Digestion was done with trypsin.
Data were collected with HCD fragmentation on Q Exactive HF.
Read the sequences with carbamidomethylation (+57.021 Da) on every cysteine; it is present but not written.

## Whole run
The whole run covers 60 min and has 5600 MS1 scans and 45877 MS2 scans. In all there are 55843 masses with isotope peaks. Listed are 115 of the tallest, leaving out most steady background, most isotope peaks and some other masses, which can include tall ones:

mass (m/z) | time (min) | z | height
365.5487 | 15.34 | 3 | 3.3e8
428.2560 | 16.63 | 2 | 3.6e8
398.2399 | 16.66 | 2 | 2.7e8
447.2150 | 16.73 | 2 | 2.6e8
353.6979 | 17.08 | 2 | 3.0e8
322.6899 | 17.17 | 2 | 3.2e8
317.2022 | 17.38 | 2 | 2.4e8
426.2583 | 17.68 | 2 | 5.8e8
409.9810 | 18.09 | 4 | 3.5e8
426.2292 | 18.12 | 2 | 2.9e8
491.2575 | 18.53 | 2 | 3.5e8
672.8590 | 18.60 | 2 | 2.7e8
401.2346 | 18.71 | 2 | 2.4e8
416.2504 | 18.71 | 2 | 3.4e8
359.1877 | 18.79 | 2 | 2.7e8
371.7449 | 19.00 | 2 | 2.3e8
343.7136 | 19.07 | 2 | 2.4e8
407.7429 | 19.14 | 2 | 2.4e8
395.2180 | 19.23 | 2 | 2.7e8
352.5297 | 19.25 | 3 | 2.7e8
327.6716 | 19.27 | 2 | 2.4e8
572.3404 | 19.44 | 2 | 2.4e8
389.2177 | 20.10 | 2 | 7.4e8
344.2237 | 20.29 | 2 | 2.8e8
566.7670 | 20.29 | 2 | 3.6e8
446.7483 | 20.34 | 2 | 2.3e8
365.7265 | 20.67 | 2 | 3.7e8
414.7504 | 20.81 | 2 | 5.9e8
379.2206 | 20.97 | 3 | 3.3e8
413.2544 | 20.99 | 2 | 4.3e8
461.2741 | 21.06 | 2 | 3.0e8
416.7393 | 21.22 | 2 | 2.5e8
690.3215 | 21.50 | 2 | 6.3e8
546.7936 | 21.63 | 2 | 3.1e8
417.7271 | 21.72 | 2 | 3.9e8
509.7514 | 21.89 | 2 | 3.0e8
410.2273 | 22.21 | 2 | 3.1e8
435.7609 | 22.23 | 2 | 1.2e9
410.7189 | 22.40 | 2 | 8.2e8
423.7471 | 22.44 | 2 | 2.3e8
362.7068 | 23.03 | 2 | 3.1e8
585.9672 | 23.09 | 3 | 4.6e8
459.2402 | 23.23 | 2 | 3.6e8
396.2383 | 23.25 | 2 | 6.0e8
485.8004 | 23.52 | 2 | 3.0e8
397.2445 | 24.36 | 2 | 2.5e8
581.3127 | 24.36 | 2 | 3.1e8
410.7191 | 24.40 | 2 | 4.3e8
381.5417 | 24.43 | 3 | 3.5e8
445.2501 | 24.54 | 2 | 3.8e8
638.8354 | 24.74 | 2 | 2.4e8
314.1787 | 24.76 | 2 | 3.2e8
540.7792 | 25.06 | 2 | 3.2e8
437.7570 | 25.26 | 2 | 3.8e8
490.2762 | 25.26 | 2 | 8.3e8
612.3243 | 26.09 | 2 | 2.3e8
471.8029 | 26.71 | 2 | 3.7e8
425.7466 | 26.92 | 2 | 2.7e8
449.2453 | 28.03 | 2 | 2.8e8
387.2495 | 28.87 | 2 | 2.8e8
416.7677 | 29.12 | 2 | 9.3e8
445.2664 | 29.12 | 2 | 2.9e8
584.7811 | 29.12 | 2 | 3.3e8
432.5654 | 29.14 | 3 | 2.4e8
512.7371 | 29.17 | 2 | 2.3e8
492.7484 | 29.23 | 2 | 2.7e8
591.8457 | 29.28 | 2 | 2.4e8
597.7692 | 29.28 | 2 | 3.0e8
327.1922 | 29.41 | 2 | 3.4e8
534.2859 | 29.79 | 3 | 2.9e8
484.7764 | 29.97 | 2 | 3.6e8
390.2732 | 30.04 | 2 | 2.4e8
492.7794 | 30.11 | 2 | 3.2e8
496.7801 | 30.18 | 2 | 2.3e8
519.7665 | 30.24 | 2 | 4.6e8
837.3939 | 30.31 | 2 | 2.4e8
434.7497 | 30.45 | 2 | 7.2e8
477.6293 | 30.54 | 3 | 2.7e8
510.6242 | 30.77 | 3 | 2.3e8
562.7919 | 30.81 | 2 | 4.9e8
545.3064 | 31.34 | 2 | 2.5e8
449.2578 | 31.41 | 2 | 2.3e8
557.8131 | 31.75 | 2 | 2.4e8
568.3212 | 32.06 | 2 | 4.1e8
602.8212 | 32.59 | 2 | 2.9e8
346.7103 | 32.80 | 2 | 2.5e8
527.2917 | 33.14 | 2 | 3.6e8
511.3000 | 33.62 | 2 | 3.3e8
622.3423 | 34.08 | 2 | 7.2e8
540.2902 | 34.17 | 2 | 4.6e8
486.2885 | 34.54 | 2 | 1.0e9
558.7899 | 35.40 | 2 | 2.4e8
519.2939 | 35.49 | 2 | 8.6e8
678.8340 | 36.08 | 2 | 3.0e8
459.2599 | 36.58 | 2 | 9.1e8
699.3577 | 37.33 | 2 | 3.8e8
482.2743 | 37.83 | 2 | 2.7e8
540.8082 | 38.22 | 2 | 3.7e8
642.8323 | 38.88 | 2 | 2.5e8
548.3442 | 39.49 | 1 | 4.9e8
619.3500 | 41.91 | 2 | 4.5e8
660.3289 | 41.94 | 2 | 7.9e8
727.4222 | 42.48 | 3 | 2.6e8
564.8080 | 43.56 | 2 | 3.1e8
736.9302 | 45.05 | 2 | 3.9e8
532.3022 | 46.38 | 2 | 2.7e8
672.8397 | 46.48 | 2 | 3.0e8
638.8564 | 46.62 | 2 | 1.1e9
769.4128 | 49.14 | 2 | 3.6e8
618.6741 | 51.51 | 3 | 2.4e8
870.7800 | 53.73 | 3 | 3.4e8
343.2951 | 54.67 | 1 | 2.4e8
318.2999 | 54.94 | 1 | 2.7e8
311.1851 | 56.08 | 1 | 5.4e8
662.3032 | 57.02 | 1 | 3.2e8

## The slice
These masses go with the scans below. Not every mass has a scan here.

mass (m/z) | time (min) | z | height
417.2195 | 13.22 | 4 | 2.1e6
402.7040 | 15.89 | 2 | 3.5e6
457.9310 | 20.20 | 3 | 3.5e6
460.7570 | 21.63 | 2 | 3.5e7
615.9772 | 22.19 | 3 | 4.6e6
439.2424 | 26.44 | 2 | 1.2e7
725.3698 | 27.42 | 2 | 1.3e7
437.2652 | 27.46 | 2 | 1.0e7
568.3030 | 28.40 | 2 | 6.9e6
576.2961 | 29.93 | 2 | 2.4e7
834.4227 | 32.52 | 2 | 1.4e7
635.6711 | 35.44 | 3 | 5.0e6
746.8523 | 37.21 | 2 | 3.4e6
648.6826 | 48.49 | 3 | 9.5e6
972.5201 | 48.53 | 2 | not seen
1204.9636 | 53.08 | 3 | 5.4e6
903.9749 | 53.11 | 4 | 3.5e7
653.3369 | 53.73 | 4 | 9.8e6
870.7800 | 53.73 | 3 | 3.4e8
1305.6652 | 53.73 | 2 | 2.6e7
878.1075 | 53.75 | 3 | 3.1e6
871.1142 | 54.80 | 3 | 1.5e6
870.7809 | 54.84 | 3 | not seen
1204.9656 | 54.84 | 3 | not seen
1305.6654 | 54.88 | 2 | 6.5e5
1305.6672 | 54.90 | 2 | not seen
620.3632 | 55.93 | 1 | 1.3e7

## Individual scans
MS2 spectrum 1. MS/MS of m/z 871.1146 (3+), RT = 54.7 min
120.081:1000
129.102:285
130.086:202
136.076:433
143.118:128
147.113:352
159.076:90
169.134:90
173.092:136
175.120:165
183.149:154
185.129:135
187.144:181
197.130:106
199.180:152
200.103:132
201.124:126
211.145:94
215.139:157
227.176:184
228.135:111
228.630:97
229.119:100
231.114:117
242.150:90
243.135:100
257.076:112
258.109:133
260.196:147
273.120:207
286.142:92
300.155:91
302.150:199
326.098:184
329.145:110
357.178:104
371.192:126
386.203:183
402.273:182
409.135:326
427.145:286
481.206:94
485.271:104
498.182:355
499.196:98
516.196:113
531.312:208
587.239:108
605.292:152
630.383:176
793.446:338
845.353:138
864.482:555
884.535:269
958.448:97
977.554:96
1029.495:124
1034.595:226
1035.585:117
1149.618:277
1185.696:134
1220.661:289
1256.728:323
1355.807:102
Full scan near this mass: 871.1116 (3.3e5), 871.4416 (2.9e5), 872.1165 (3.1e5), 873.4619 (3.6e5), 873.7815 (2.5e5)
Interpreted peaks: 120.081 immonium F | 864.482 y8 | 136.076 immonium Y | 147.113 y1 | 793.446 y7 | 1220.661 y12 | 129.102 y1-18 | 1149.618 y11 | 1034.595 y10 | 531.312 y5 | 130.086 y1-17 | 402.273 y4 | 187.144 internal-TI-28 | 630.383 y6 | 215.139 internal-TI | 260.196 y2 | 845.353 b9 | 173.092 a2 | 185.129 internal-IA | 258.109 b3 | 200.103 internal-AQ | 201.124 internal-VE-28 | 371.192 internal-QEI | 1029.495 b11 | 329.145 internal-AQE | 197.130 internal-TI-18 | 357.178 internal-IADG | 229.119 internal-VE | 243.135 internal-EI | 958.448 b10 | 977.554 y9 | 286.142 internal-DGI | 300.155 internal-IAD | 242.150 internal-GIA
Possible peptides:
  EAGSTAAQEIAFTIADGIAYVEAAIK at M+1 (very high, 99%)

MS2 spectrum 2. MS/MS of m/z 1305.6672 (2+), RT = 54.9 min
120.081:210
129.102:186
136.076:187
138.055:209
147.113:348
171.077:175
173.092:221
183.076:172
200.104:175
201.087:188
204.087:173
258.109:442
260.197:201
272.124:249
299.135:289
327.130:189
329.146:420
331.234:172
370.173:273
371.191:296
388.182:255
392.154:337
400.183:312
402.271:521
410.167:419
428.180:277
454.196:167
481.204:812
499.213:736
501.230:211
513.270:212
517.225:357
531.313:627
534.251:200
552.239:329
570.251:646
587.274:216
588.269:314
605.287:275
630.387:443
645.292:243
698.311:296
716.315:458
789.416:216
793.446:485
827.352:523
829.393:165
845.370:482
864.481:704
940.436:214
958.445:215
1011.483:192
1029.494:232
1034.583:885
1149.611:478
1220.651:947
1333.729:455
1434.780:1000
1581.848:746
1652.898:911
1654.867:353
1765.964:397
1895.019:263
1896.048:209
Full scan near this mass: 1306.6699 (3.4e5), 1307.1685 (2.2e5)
Interpreted peaks: 1434.780 y14 | 1220.651 y12 | 1652.898 y16 | 1034.583 y10 | 1581.848 y15 | 499.213 b6-18 | 864.481 y8 | 570.251 b7-18 | 531.313 y5 | 827.352 b9-18 | 402.271 y4 | 793.446 y7 | 845.370 b9 | 1149.611 y11 | 716.315 b8 | 1333.729 y13 | 630.387 y6 | 258.109 b3 | 329.146 internal-AQE | 1765.964 y17 | 517.225 b6 | 147.113 y1 | 588.269 b7 | 400.183 internal-AAQE | 371.191 internal-QEI | 698.311 b8-18 | 428.180 b5-18 | 1895.019 y18 | 272.124 internal-EAA | 1029.494 b11 | 173.092 a2 | 958.445 b10 | 940.436 b10-18 | 120.081 immonium F | 260.197 y2 | 1011.483 b11-18 | 327.130 b4-18 | 201.087 b2 | 136.076 immonium Y | 129.102 y1-18 | 200.104 internal-AQ | 183.076 b2-18 | 331.234 y3
Possible peptides:
  EAGSTAAQEIAFTIADGIAYVEAAIK (very high, 99%)

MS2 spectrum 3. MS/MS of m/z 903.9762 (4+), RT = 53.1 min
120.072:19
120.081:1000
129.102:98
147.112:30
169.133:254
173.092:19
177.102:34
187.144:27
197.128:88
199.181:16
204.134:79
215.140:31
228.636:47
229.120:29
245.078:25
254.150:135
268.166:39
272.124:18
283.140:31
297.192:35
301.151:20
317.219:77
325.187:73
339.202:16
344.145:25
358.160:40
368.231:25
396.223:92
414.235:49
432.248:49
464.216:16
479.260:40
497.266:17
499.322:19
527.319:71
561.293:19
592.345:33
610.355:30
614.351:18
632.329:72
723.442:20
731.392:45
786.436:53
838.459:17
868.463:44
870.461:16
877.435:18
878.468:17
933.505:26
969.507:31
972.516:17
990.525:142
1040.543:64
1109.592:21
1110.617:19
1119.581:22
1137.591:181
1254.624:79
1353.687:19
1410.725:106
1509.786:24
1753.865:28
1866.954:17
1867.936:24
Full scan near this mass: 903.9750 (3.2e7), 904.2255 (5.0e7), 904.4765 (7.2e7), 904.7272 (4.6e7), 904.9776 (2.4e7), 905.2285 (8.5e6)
Interpreted peaks: 120.081 immonium F | 169.133 internal-PV-28 | 1137.591 b11 | 990.525 b10 | 254.150 internal-PVG | 1410.725 y14 | 129.102 y1-18 | 396.223 b4-18 | 197.128 internal-PV | 1254.624 y12 | 204.134 y2 | 317.219 y3 | 325.187 b3-18 | 632.329 y6 | 527.319 b5 | 1040.543 y10 | 786.436 b8 | 414.235 b4 | 432.248 y4 | 731.392 y7 | 868.463 y8 | 358.160 internal-IDE | 969.507 y9 | 215.140 internal-TL | 147.112 y1 | 229.120 internal-ID | 1753.865 y17 | 187.144 internal-TL-28 | 933.505 b9 | 245.078 internal-DE | 344.145 internal-DEV | 1509.786 y15 | 1119.581 b11-18 | 301.151 internal-GAAT | 499.322 a5 | 561.293 y5 | 173.092 internal-TA | 1353.687 y13 | 614.351 b6 | 272.124 internal-GVD | 877.435 y17^2 | 972.516 b10-18 | 1866.954 y18
Possible peptides:
  KVDAISTAFGFPVGAATLIDEVGVDVATHVAEDLGK (very high, 99%)

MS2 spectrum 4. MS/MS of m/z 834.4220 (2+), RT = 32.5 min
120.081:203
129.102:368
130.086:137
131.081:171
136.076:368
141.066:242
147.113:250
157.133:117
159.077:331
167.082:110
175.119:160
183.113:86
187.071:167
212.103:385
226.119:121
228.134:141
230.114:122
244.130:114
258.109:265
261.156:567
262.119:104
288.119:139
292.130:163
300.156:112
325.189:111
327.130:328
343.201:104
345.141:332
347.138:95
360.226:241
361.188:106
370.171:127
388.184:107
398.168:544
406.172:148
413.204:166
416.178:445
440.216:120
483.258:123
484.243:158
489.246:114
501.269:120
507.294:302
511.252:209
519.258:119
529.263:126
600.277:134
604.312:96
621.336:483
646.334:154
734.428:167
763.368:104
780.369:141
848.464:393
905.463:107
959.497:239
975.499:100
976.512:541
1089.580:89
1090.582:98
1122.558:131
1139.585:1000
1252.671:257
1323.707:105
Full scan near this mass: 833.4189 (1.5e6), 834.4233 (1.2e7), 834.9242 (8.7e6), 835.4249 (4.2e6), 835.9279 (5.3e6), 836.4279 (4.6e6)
Interpreted peaks: 1139.585 y9 | 261.156 y2 | 398.168 b5-18 | 621.336 y5 | 416.178 b5 | 848.464 y7 | 212.103 b3-18 | 136.076 immonium Y | 129.102 y1-18 | 345.141 b4 | 159.077 b2 | 327.130 b4-18 | 507.294 y4 | 258.109 internal-ADA | 1252.671 y10 | 147.113 y1 | 141.066 b2-18 | 360.226 y3 | 959.497 y8-17 | 511.252 b6-18 | 120.081 immonium F | 131.081 a2 | 187.071 internal-AD | 292.130 internal-YQ | 406.172 internal-YQN | 228.134 internal-NI | 288.119 internal-TAD | 130.086 y1-17 | 1122.558 y9-17 | 529.263 b6 | 230.114 b3 | 501.269 a6 | 519.258 internal-IYQN | 244.130 y2-17 | 489.246 internal-NINF | 300.156 internal-DAI | 388.184 a5 | 361.188 internal-NFV | 1323.707 y11 | 262.119 internal-NF | 343.201 y3-17 | 604.312 y5-17
Possible peptides:
  GTADAIYQNINFVNK (very high, 99%)

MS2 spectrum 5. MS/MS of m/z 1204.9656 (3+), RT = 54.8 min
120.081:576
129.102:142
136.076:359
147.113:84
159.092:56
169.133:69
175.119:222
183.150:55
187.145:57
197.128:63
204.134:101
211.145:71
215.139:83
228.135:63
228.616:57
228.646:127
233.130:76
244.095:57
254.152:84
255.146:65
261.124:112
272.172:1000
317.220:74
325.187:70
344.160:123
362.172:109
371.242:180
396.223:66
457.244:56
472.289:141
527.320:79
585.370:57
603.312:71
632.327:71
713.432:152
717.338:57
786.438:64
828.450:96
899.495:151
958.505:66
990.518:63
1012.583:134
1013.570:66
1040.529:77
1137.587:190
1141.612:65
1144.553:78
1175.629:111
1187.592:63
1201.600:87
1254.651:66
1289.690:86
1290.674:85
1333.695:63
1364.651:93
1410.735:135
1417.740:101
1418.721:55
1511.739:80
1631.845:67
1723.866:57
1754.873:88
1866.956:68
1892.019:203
Same neutral mass as scan 3, in a different charge state, but 2 min later. Recurring here: that scan's y1, y2, y3, y6, y10, y12, y14 and y18.
Interpreted peaks: 120.081 immonium F | 1137.587 b11 | 129.102 y1-18 | 1410.735 y14 | 204.134 y2 | 147.113 y1 | 254.152 internal-PVG | 527.320 b5 | 1040.529 y10 | 317.220 y3 | 211.145 b2-17 | 632.327 y6 | 325.187 b3-18 | 1866.956 y18 | 1254.651 y12 | 396.223 b4-18 | 786.438 b8 | 990.518 b10 | 228.135 internal-VGA | 1333.695 b13
Possible peptides:
  KVDAISTAFGFPVGAATLIDEVGVDVATHVAEDLGK (high, 90%)

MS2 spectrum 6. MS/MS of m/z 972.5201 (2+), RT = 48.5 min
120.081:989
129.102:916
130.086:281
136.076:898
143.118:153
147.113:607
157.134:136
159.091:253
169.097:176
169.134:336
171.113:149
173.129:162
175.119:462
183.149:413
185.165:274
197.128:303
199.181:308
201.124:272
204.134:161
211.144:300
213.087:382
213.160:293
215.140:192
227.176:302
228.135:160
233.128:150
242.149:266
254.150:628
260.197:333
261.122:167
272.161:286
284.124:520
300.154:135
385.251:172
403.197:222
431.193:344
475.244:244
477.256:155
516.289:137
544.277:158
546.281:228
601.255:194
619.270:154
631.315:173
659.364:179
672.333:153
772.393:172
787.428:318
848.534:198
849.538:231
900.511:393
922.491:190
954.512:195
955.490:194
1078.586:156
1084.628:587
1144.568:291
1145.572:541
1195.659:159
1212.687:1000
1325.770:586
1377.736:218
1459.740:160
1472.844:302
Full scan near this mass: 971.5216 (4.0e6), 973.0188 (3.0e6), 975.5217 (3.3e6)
Interpreted peaks: 1212.687 y10 | 120.081 immonium F | 136.076 immonium Y | 1084.628 y9 | 1325.770 y11 | 284.124 internal-PDA | 175.119 y1 | 900.511 y7 | 431.193 internal-PDAF | 787.428 y6 | 1472.844 y12 | 475.244 y3 | 546.281 y4 | 954.512 y8-17 | 955.490 b9-18 | 659.364 y5 | 1195.659 y10-17 | 544.277 internal-PDAFI | 619.270 b6 | 672.333 internal-PDAFIQ
Possible peptides:
  TSPDAFIQLALQLAHYR (very high, 99%)

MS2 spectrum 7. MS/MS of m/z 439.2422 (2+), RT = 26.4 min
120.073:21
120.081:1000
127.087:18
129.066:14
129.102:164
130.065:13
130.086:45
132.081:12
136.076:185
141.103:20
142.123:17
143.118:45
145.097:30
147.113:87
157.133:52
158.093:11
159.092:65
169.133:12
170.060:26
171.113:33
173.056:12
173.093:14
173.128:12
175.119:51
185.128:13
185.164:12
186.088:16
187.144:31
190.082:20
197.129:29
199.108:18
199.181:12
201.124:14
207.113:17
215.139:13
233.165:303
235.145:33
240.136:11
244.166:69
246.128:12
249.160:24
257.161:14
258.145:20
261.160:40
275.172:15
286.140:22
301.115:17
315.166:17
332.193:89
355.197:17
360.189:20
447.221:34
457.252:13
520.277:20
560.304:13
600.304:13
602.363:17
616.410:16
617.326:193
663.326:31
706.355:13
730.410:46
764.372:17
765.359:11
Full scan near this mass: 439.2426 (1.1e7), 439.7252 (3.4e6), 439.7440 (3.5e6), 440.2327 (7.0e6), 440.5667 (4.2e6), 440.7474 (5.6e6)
Interpreted peaks: 120.081 immonium F | 233.165 a2 | 617.326 y6 | 129.102 y1-18 | 332.193 y3 | 147.113 y1 | 730.410 y7 | 130.086 y1-17 | 143.118 internal-LG-28 | 261.160 b2 | 447.221 y4 | 171.113 internal-LG | 286.140 internal-GLD | 258.145 y2-17 | 301.115 internal-DGQ | 315.166 y3-17 | 186.088 internal-GQ | 275.172 y2 | 257.161 y2-18 | 560.304 y5 | 600.304 y6-17 | 173.056 internal-DG | 158.093 internal-GQ-28
Possible peptides:
  FLGLDGQK (very high, 99%)

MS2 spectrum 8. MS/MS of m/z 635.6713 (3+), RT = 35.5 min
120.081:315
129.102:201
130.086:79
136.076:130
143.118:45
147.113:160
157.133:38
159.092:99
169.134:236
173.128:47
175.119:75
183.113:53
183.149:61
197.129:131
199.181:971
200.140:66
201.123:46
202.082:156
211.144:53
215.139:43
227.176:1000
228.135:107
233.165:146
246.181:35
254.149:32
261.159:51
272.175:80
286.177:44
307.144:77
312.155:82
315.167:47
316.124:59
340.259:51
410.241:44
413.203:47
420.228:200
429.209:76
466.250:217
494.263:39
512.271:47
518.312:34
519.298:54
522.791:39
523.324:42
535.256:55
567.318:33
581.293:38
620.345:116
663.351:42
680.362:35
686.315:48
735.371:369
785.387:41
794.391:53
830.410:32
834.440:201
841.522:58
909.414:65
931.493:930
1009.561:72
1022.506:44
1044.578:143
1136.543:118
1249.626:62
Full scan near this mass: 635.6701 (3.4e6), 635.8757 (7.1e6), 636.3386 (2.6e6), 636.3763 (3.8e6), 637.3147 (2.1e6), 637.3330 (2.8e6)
Interpreted peaks: 227.176 b2 | 199.181 a2 | 129.102 y1-18 | 420.228 y3 | 147.113 y1 | 1136.543 y9 | 130.086 y1-17 | 307.144 y2 | 429.209 internal-LNSN | 909.414 y7 | 1249.626 y10 | 316.124 internal-NSN | 535.256 y4 | 794.391 y6 | 315.167 internal-LNS | 410.241 b4-18 | 1022.506 y8 | 663.351 y5 | 830.410 y14-18^2
Possible peptides:
  LLNSNLINLDMKDICK at M+1 (very high, 98%)

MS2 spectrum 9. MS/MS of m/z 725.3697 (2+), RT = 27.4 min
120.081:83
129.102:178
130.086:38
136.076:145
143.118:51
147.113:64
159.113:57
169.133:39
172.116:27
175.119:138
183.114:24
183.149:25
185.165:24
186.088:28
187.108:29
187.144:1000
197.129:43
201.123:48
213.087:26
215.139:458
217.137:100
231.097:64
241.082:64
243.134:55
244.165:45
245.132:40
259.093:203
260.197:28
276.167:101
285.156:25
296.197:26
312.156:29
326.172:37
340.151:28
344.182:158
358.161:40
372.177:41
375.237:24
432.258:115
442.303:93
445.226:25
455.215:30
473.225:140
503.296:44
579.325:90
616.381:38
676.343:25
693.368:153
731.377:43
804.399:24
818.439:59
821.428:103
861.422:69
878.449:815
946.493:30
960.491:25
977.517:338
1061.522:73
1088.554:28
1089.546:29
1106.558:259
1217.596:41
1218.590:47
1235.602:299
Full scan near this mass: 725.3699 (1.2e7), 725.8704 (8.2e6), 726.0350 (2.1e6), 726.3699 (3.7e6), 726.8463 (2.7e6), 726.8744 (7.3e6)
Interpreted peaks: 187.144 a2 | 878.449 y8 | 215.139 b2 | 977.517 y9 | 1235.602 y11 | 1106.558 y10 | 259.093 internal-EE | 344.182 b3 | 693.368 y6 | 473.225 b4 | 175.119 y1 | 432.258 y4 | 821.428 y7 | 276.167 y2 | 579.325 y5 | 120.081 immonium F | 861.422 y8-17 | 241.082 internal-EE-18 | 231.097 internal-EE-28 | 243.134 internal-LE | 201.123 internal-VT | 1218.590 y11-18 M+1 | 197.129 b2-18 | 1217.596 y11-18 | 372.177 internal-LEE | 358.161 internal-EEV | 326.172 b3-18 | 455.215 b4-18 | 1088.554 y10-18 | 340.151 internal-EEV-18 | 186.088 internal-GQ | 445.226 a4 | 960.491 y9-17 | 285.156 internal-VGQ | 676.343 y6-17 | 183.114 internal-VT-18 | 375.237 y3 | 804.399 y7-17
Possible peptides:
  TLEEVGQNFGVTR (very high, 99%)

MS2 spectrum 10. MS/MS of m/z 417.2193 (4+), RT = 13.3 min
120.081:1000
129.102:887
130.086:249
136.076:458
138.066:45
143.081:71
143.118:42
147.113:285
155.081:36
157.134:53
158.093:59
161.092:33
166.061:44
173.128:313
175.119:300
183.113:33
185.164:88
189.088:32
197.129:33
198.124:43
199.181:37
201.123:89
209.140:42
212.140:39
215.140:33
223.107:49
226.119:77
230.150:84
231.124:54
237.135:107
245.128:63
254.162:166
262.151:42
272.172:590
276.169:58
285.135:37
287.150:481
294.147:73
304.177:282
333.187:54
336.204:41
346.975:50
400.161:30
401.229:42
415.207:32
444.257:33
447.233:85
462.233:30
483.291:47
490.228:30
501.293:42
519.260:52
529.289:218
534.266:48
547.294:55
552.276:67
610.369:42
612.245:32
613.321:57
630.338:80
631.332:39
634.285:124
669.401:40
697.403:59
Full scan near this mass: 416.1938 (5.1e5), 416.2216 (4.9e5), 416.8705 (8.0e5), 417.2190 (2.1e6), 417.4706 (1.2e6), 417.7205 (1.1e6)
Interpreted peaks: nothing assigned
Possible peptides: no reliable match

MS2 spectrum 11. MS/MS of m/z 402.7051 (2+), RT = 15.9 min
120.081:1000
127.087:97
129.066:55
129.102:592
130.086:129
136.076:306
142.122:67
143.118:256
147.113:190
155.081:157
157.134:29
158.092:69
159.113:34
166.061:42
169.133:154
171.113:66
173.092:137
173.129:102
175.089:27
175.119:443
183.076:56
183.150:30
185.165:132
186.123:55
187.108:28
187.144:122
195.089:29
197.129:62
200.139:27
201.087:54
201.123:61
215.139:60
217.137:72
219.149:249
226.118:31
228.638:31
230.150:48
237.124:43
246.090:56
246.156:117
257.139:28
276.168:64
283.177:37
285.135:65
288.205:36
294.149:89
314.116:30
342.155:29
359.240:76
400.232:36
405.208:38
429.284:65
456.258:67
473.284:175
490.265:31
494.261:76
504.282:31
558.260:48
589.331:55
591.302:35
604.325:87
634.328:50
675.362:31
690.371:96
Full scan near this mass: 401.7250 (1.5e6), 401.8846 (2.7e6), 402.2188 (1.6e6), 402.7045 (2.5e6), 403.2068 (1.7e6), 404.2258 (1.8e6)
Interpreted peaks: 175.119 y1 | 473.284 y4 | 173.092 a2 | 246.156 y2 | 294.149 y5-17^2 | 604.325 y5 | 359.240 y3 | 158.092 y1-17 | 456.258 y4-17 | 183.076 b2-18 | 201.087 b2 | 675.362 y6 | 314.116 b3-18
Possible peptides:
  EAMNLAR (very high, 99%)

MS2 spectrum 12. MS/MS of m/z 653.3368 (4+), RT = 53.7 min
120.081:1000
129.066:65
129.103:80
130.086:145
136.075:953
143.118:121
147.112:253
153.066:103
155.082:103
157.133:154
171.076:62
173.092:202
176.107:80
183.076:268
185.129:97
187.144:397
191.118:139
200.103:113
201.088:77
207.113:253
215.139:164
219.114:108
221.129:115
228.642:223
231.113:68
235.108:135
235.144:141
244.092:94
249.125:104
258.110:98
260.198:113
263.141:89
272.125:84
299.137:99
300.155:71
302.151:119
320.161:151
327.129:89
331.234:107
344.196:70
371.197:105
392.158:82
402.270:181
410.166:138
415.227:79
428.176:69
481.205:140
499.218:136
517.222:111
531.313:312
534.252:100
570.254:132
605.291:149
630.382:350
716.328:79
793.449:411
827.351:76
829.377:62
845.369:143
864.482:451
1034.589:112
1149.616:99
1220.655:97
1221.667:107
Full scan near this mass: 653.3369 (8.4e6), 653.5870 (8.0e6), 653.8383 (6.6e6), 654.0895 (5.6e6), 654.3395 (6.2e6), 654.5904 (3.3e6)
Same neutral mass as scan 2, at another charge. The peaks in common include that scan's y4, y5, y6, y7, y8, y10, y11 and y12.
Interpreted peaks: 120.081 immonium F | 136.075 immonium Y | 864.482 y8 | 793.449 y7 | 187.144 internal-TI-28 | 630.382 y6 | 531.313 y5 | 183.076 b2-18 | 207.113 internal-AY-28 | 147.112 y1 | 173.092 a2 | 402.270 y4 | 215.139 internal-TI | 157.133 internal-IA-28 | 320.161 internal-AFT | 130.086 y1-17 | 845.369 b9 | 235.144 internal-YV-28 | 191.118 internal-AF-28 | 499.218 b6-18 | 235.108 internal-AY | 570.254 b7-18 | 302.151 internal-AFT-18 | 221.129 internal-FT-28 | 200.103 internal-AQ | 260.198 y2 | 1034.589 y10 | 517.222 b6 | 219.114 internal-AF | 1221.667 y12 M+1 | 331.234 y3 | 249.125 internal-FT | 1149.616 y11 | 258.110 b3 | 1220.655 y12 | 185.129 internal-IA | 244.092 internal-ADG | 263.141 internal-YV | 327.129 b4-18 | 272.125 internal-EAA | 129.103 y1-18 | 716.328 b8 | 201.088 b2 | 827.351 b9-18 | 300.155 internal-IAD | 428.176 b5-18 | 231.113 internal-FT-18 | 129.066 internal-AG
Possible peptides:
  EAGSTAAQEIAFTIADGIAYVEAAIK (very high, 99%)

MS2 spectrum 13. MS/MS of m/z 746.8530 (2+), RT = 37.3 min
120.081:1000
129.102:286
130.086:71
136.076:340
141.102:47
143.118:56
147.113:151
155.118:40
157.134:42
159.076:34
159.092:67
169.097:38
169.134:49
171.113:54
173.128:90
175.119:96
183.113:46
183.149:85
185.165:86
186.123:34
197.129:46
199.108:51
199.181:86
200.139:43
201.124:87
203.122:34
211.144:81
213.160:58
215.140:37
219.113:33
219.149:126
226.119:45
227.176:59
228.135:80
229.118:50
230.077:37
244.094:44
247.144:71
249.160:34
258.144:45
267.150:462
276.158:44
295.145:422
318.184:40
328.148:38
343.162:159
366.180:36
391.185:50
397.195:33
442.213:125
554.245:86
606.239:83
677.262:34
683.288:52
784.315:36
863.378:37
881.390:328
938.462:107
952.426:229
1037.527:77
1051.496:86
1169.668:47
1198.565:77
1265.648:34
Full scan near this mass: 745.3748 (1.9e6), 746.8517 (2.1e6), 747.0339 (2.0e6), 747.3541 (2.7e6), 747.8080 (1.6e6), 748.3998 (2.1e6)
Interpreted peaks: 120.081 immonium F | 267.150 a2 | 295.145 b2 | 136.076 immonium Y | 881.390 y7 | 129.102 y1-18 | 952.426 y8 | 147.113 y1 | 219.149 internal-FV-28 | 442.213 b3 | 554.245 y4 | 1051.496 y9 | 606.239 internal-PTEYD | 1198.565 y10 | 247.144 internal-FV | 130.086 y1-17 | 143.118 internal-VA-28 | 171.113 internal-VA | 683.288 y5 | 199.108 internal-PT | 391.185 y3 | 141.102 internal-AP-28 | 258.144 y2-18 | 276.158 y2 | 318.184 internal-FVA | 169.097 internal-AP | 328.148 internal-PTE | 863.378 y7-18
Possible peptides:
  FFFVAPTEYDEK (very high, 99%)

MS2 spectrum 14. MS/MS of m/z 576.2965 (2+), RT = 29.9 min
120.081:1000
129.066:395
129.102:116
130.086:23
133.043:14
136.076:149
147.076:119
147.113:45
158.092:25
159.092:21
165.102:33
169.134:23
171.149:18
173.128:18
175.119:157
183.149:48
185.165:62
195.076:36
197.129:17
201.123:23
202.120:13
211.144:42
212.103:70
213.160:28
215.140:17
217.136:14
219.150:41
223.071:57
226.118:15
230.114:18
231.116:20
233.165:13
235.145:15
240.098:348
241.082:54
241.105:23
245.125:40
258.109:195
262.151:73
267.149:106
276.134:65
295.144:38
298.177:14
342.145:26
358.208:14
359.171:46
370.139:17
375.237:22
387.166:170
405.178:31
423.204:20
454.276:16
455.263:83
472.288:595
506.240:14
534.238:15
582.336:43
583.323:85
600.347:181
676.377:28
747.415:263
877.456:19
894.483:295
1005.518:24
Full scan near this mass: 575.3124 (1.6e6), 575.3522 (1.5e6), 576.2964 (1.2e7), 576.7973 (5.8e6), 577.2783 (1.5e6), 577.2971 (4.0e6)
Interpreted peaks: 120.081 immonium F | 472.288 y4 | 240.098 b2-18 | 894.483 y7 | 747.415 y6 | 258.109 b2 | 600.347 y5 | 387.166 b3-18 | 175.119 y1 | 267.149 internal-FF-28 | 583.323 y5-17 | 455.263 y4-17 | 262.151 y2 | 276.134 internal-QF | 241.082 b2-17 | 183.149 internal-PL-28 | 582.336 y5-18 | 211.144 internal-PL | 245.125 y2-17 | 295.144 internal-FF | 405.178 b3 | 158.092 y1-17 | 1005.518 y8-17 | 201.123 internal-LS | 375.237 y3 | 423.204 internal-QFF | 877.456 y7-17 | 230.114 a2 | 173.128 internal-LS-28 | 454.276 y4-18 | 534.238 b4-18 | 226.118 internal-QP | 298.177 internal-PLS | 358.208 y3-17
Possible peptides:
  EQFFQPLSR (very high, 99%)

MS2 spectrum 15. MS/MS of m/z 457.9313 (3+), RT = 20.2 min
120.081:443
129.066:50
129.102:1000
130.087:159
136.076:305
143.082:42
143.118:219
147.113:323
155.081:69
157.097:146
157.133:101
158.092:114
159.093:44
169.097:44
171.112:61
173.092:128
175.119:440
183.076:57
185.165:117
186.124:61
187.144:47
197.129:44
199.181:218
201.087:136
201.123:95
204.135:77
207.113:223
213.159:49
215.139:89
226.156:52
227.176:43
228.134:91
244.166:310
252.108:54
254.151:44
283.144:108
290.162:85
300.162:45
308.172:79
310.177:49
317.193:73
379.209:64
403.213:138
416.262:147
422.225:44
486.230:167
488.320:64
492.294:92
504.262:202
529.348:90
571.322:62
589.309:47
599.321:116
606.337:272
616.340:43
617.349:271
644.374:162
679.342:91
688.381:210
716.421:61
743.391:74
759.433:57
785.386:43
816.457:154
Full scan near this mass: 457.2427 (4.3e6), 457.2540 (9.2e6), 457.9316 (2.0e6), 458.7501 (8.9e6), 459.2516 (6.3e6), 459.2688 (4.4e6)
Interpreted peaks: 175.119 y1 | 486.230 b4 | 644.374 y6 | 416.262 y4 | 599.321 b5 | 158.092 y1-17 | 529.348 y5 | 317.193 y3 | 571.322 a5 | 300.162 b5^2
Possible peptides:
  RAEELKDIVAAR at M+1 (very high, 99%)

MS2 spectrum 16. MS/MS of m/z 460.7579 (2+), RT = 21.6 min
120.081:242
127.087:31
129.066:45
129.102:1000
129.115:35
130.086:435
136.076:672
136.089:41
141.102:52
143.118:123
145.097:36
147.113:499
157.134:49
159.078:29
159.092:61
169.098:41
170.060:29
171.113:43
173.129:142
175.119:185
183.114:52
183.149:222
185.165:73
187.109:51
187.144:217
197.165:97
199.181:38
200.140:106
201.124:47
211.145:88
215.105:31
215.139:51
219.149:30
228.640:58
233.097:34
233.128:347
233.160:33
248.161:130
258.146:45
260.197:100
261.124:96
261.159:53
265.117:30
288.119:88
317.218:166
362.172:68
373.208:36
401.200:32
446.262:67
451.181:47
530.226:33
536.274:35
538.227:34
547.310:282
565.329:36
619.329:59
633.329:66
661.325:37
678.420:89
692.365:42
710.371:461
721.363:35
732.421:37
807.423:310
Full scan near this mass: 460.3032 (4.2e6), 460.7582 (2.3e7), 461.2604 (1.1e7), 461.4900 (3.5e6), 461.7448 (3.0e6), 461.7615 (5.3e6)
Interpreted peaks: 129.102 y1-18 | 136.076 immonium Y | 147.113 y1 | 710.371 y6 | 130.086 y1-17 | 233.128 internal-PY-28 | 807.423 y7 | 547.310 y5 | 183.149 a2 | 317.218 y3 | 143.118 internal-GI-28 | 260.197 y2 | 261.124 internal-PY | 211.145 b2 | 288.119 internal-TEG | 362.172 internal-PYT | 446.262 y4 | 633.329 a6 | 451.181 internal-YTEG | 171.113 internal-GI | 692.365 y6-18 | 661.325 b6 | 265.117 internal-YT
Possible peptides:
  LPYTEGIK (very high, 99%)

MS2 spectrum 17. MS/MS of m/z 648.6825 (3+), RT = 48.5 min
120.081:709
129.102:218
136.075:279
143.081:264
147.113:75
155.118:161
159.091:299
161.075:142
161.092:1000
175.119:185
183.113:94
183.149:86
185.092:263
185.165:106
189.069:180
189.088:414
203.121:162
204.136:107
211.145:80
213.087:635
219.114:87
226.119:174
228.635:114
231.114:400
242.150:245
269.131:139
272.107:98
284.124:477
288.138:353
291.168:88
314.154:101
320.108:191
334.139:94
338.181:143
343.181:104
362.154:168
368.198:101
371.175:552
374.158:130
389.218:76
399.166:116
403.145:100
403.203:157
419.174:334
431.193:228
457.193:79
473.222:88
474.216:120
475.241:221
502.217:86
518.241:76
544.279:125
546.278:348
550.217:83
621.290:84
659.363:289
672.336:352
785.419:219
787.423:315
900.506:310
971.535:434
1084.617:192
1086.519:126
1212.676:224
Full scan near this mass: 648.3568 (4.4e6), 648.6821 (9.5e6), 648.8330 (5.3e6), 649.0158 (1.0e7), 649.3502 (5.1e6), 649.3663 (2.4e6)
Same neutral mass as scan 6, at another charge and at about the same time. The peaks in common include that scan's y1, y3, y4, y5, y6, y7, y9 and y10.
Interpreted peaks: 161.092 a2 | 120.081 immonium F | 284.124 internal-PDA | 971.535 y8 | 189.088 b2 | 672.336 internal-PDAFIQ | 546.278 y4 | 787.423 y6 | 900.506 y7 | 659.363 y5 | 136.075 immonium Y | 431.193 internal-PDAF | 1212.676 y10 | 475.241 y3 | 1084.617 y9 | 175.119 y1 | 338.181 y2 | 544.279 internal-PDAFI | 334.139 internal-DAF | 389.218 internal-FIQ
Possible peptides:
  TSPDAFIQLALQLAHYR (very high, 99%)

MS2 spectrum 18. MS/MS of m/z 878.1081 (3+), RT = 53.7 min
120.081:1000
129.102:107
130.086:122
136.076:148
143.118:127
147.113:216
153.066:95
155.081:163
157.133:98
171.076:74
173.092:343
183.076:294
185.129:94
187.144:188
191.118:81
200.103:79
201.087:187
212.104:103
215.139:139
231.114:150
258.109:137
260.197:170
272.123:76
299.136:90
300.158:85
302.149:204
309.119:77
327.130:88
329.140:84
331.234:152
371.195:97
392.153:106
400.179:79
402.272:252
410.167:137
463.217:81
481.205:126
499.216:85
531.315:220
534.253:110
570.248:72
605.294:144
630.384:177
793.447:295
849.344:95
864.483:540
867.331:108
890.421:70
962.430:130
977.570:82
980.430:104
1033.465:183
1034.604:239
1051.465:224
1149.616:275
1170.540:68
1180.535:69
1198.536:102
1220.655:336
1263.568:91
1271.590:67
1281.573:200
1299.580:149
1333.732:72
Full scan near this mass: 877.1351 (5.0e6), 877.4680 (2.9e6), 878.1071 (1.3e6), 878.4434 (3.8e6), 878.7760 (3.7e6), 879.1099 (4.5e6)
Against scan 2, this peptide measures about 21.98 Da heavier. Shared peaks include that scan's y4, y5, y6, y7, y8, y11, y12 and y13. Shifted by that mass: scan 2's b10 to 980.430, b11 to 1051.465.
Interpreted peaks: 120.081 immonium F | 864.483 y8 | 173.092 a2 | 1220.655 y12 | 793.447 y7 | 183.076 b2-18 | 1149.616 y11 | 402.272 y4 | 1051.465 b11 | 531.315 y5 | 147.113 y1 | 1281.573 b13-18 | 187.144 internal-TI-28 | 201.087 b2 | 1033.465 b11-18 | 630.384 y6 | 260.197 y2 | 331.234 y3 | 1299.580 b13 | 136.076 immonium Y | 215.139 internal-TI | 258.109 b3 | 130.086 y1-17 | 129.102 y1-18 | 980.430 b10 | 1198.536 b12 | 157.133 internal-IA-28 | 371.195 internal-VEAA | 849.344 b9-18 | 185.129 internal-IA | 327.130 b4-18 | 499.216 b6-18 | 300.158 internal-IAD | 977.570 y9 | 463.217 internal-AYVE | 200.103 internal-AQ | 272.123 internal-EAA | 570.248 b7-18 | 1333.732 y13 | 1180.535 b12-18 | 1170.540 a12 | 1271.590 a13
Possible peptides:
  EAGSTAAQEIAFTIADGIAYVEAAIK, carrying a sodium ion in place of a proton (+21.982 Da) at an undetermined site (high, 90%)

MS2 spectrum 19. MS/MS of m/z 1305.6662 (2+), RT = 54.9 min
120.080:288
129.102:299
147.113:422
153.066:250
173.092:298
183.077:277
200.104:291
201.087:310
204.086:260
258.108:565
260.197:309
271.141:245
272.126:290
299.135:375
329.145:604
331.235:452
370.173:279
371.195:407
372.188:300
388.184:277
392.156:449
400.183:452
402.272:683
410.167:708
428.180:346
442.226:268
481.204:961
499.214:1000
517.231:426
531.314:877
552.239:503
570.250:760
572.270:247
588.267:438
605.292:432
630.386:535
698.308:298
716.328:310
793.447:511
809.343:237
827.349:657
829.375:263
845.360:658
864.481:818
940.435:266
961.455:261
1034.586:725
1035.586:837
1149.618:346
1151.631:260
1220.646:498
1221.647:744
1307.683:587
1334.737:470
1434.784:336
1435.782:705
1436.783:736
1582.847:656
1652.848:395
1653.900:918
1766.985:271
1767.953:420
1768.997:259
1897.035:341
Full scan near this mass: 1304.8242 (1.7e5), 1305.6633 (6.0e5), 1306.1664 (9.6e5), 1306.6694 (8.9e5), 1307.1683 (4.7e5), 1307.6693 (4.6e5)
Same neutral mass as scan 12, in a different charge state. The peaks in common include that scan's y4, y5, y6, y7, y8, y10, y11 and y12.
Interpreted peaks: 499.214 b6-18 | 531.314 y5 | 1035.586 y10 M+1 | 864.481 y8 | 570.250 b7-18 | 1221.647 y12 M+1 | 1034.586 y10 | 402.272 y4 | 845.360 b9 | 827.349 b9-18 | 329.145 internal-AQE | 258.108 b3 | 630.386 y6 | 793.447 y7 | 1220.646 y12 | 331.235 y3 | 400.183 internal-AAQE | 588.267 b7 | 517.231 b6 | 147.113 y1 | 371.195 internal-QEI | 428.180 b5-18 | 1149.618 y11 | 1434.784 y14 | 716.328 b8 | 201.087 b2 | 260.197 y2 | 372.188 internal-TAAQ | 129.102 y1-18 | 173.092 a2 | 698.308 b8-18 | 200.104 internal-AQ | 272.126 internal-EAA | 120.080 immonium F | 183.077 b2-18 | 940.435 b10-18 | 271.141 internal-AAQ
Possible peptides:
  EAGSTAAQEIAFTIADGIAYVEAAIK (very high, 99%)

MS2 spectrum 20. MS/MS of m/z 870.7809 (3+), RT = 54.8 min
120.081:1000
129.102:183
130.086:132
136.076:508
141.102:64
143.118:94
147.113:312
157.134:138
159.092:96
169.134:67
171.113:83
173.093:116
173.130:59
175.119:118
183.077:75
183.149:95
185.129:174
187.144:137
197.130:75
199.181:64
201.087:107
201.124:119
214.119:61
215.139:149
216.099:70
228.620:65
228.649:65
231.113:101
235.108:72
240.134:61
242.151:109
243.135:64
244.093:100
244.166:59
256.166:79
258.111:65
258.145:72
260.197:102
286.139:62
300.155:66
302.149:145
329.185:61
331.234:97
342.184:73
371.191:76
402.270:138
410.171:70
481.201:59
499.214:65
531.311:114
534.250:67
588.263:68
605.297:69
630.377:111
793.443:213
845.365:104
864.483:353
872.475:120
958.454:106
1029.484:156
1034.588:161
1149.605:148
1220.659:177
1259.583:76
The same neutral mass as scan 2, at another charge and at about the same time. Recurring here: that scan's y4, y5, y6, y7, y8, y10, y11 and y12.
Interpreted peaks: 120.081 immonium F | 136.076 immonium Y | 864.483 y8 | 147.113 y1 | 793.443 y7 | 129.102 y1-18 | 1220.659 y12 | 185.129 internal-IA | 1034.588 y10 | 1029.484 b11 | 215.139 internal-TI | 1149.605 y11 | 402.270 y4 | 157.134 internal-IA-28 | 187.144 internal-TI-28 | 130.086 y1-17 | 173.093 a2 | 531.311 y5 | 630.377 y6 | 242.151 internal-GIA | 201.087 b2 | 958.454 b10 | 845.365 b9 | 260.197 y2 | 244.093 internal-ADG | 331.234 y3 | 143.118 internal-GI-28 | 171.113 internal-GI | 256.166 internal-AAI | 371.191 internal-QEI | 1259.583 b13-18 | 197.130 internal-TI-18 | 183.077 b2-18 | 235.108 internal-AY | 216.099 internal-AGS | 588.263 b7 | 300.155 internal-IAD | 258.111 b3 | 499.214 b6-18 | 243.135 internal-EI | 286.139 internal-DGI
Possible peptides:
  EAGSTAAQEIAFTIADGIAYVEAAIK (very high, 99%)

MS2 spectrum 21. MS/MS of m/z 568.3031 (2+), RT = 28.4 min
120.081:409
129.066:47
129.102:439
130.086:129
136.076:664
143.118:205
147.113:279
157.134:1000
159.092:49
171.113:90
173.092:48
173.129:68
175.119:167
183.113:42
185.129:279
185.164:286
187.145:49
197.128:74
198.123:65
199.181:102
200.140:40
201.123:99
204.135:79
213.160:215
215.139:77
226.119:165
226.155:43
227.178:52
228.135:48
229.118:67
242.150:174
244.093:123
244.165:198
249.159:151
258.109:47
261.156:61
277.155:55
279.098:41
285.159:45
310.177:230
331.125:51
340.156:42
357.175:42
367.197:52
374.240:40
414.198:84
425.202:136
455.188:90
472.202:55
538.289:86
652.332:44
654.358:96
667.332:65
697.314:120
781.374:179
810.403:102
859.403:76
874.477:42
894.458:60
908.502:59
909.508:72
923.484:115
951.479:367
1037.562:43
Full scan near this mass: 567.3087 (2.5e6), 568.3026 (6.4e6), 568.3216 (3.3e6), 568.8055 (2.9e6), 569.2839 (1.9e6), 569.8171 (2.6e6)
Interpreted peaks: 157.134 a2 | 136.076 immonium Y | 129.102 y1-18 | 951.479 y8 | 147.113 y1 | 185.129 b2 | 310.177 y2 | 143.118 internal-LG-28 | 781.374 y6 | 242.150 b3 | 425.202 y3 | 130.086 y1-17 | 244.093 internal-NE | 201.123 internal-ID-28 | 171.113 internal-LG | 538.289 y4 | 414.198 internal-GLNE | 229.118 internal-ID | 667.332 y5 | 894.458 y7 | 472.202 internal-NEID | 228.135 internal-LN | 357.175 internal-LNE | 279.098 internal-DY | 200.140 internal-LN-28
Possible peptides:
  ALGLNEIDYK (very high, 99%)

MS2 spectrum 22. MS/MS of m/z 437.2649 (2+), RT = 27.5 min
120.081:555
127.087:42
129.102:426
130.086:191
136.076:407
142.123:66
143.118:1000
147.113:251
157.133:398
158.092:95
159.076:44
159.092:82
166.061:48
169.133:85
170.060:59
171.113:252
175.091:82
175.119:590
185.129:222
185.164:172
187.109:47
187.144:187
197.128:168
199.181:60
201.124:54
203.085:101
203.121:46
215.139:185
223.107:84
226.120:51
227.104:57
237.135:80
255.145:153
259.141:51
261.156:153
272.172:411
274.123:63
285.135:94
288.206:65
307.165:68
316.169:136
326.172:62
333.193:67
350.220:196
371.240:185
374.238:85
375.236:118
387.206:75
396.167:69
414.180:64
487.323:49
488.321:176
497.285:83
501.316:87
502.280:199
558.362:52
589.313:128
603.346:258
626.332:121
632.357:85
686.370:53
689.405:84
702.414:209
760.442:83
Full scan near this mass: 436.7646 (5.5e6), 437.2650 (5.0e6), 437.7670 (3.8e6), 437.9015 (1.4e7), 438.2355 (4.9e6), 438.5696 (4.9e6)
Interpreted peaks: 129.102 y1-18 | 157.133 a2 | 147.113 y1 | 185.129 b2 | 130.086 y1-17 | 261.156 y2 | 316.169 b3 | 374.238 y3 | 689.405 y6 | 760.442 y7 | 387.206 b4 | 558.362 y5 | 487.323 y4
Possible peptides:
  IAMALLNK (very high, 99%)
Looks chimeric with: LVHFEPSMVPR (3+, m/z 437.90): 175.119 y1 | 272.172 y2 | 350.220 b3 | 371.240 y3 | 497.285 b4 | 502.280 y4 | 589.313 y5 | 626.332 b5 | 686.370 y6

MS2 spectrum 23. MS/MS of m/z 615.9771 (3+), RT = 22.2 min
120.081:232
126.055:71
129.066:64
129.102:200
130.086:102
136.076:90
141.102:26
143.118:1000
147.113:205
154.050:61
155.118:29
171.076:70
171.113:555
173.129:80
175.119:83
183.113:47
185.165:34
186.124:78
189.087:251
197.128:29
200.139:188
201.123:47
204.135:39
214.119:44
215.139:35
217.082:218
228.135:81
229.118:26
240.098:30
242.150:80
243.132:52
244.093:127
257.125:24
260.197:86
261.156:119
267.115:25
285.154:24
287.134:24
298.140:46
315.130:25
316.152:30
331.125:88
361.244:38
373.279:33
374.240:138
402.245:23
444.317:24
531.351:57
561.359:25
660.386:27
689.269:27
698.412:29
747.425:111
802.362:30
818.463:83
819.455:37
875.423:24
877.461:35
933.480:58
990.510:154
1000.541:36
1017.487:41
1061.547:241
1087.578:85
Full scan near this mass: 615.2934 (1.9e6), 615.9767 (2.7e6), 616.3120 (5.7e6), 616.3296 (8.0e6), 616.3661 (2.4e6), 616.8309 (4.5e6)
Interpreted peaks: 189.087 a2 | 217.082 b2 | 147.113 y1 | 129.102 y1-18 | 130.086 y1-17 | 331.125 b3 | 260.197 y2 | 1087.578 y10 | 361.244 y3 | 1000.541 y9 | 561.359 y5
Possible peptides:
  SENIDSISSNTHTVTIK (very high, 99%)
Looks chimeric with: AVAGDASESALLK (2+, m/z 616.33): 171.113 b2 | 242.150 b3 | 373.279 y3 | 444.317 y4 | 531.351 y5 | 747.425 y7 | 818.463 y8 | 990.510 y10 | 1061.547 y11

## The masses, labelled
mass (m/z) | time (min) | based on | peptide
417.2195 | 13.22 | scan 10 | unlabelled
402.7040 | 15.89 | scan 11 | EAMNLAR
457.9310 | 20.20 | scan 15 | RAEELKDIVAAR at M+1
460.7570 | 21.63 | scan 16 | LPYTEGIK
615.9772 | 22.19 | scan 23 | SENIDSISSNTHTVTIK
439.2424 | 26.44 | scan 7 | FLGLDGQK
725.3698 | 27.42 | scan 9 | TLEEVGQNFGVTR
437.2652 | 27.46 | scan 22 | IAMALLNK
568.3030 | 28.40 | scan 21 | ALGLNEIDYK
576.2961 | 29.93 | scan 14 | EQFFQPLSR
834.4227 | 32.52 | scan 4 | GTADAIYQNINFVNK
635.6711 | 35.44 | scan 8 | LLNSNLINLDMKDICK at M+1
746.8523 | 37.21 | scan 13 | FFFVAPTEYDEK
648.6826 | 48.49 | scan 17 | TSPDAFIQLALQLAHYR
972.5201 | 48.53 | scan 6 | TSPDAFIQLALQLAHYR
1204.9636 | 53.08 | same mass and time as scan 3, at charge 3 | KVDAISTAFGFPVGAATLIDEVGVDVATHVAEDLGK
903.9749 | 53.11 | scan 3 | KVDAISTAFGFPVGAATLIDEVGVDVATHVAEDLGK
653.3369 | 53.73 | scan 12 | EAGSTAAQEIAFTIADGIAYVEAAIK
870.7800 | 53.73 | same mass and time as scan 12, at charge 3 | EAGSTAAQEIAFTIADGIAYVEAAIK
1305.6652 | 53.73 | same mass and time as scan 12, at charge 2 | EAGSTAAQEIAFTIADGIAYVEAAIK
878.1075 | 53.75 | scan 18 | EAGSTAAQEIAFTIADGIAYVEAAIK with a sodium ion in place of a proton (+21.982 Da) (unlocalised)
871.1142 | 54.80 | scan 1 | EAGSTAAQEIAFTIADGIAYVEAAIK at M+1
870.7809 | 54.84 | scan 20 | EAGSTAAQEIAFTIADGIAYVEAAIK
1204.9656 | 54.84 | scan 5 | KVDAISTAFGFPVGAATLIDEVGVDVATHVAEDLGK
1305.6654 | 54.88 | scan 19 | EAGSTAAQEIAFTIADGIAYVEAAIK
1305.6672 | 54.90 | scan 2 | EAGSTAAQEIAFTIADGIAYVEAAIK
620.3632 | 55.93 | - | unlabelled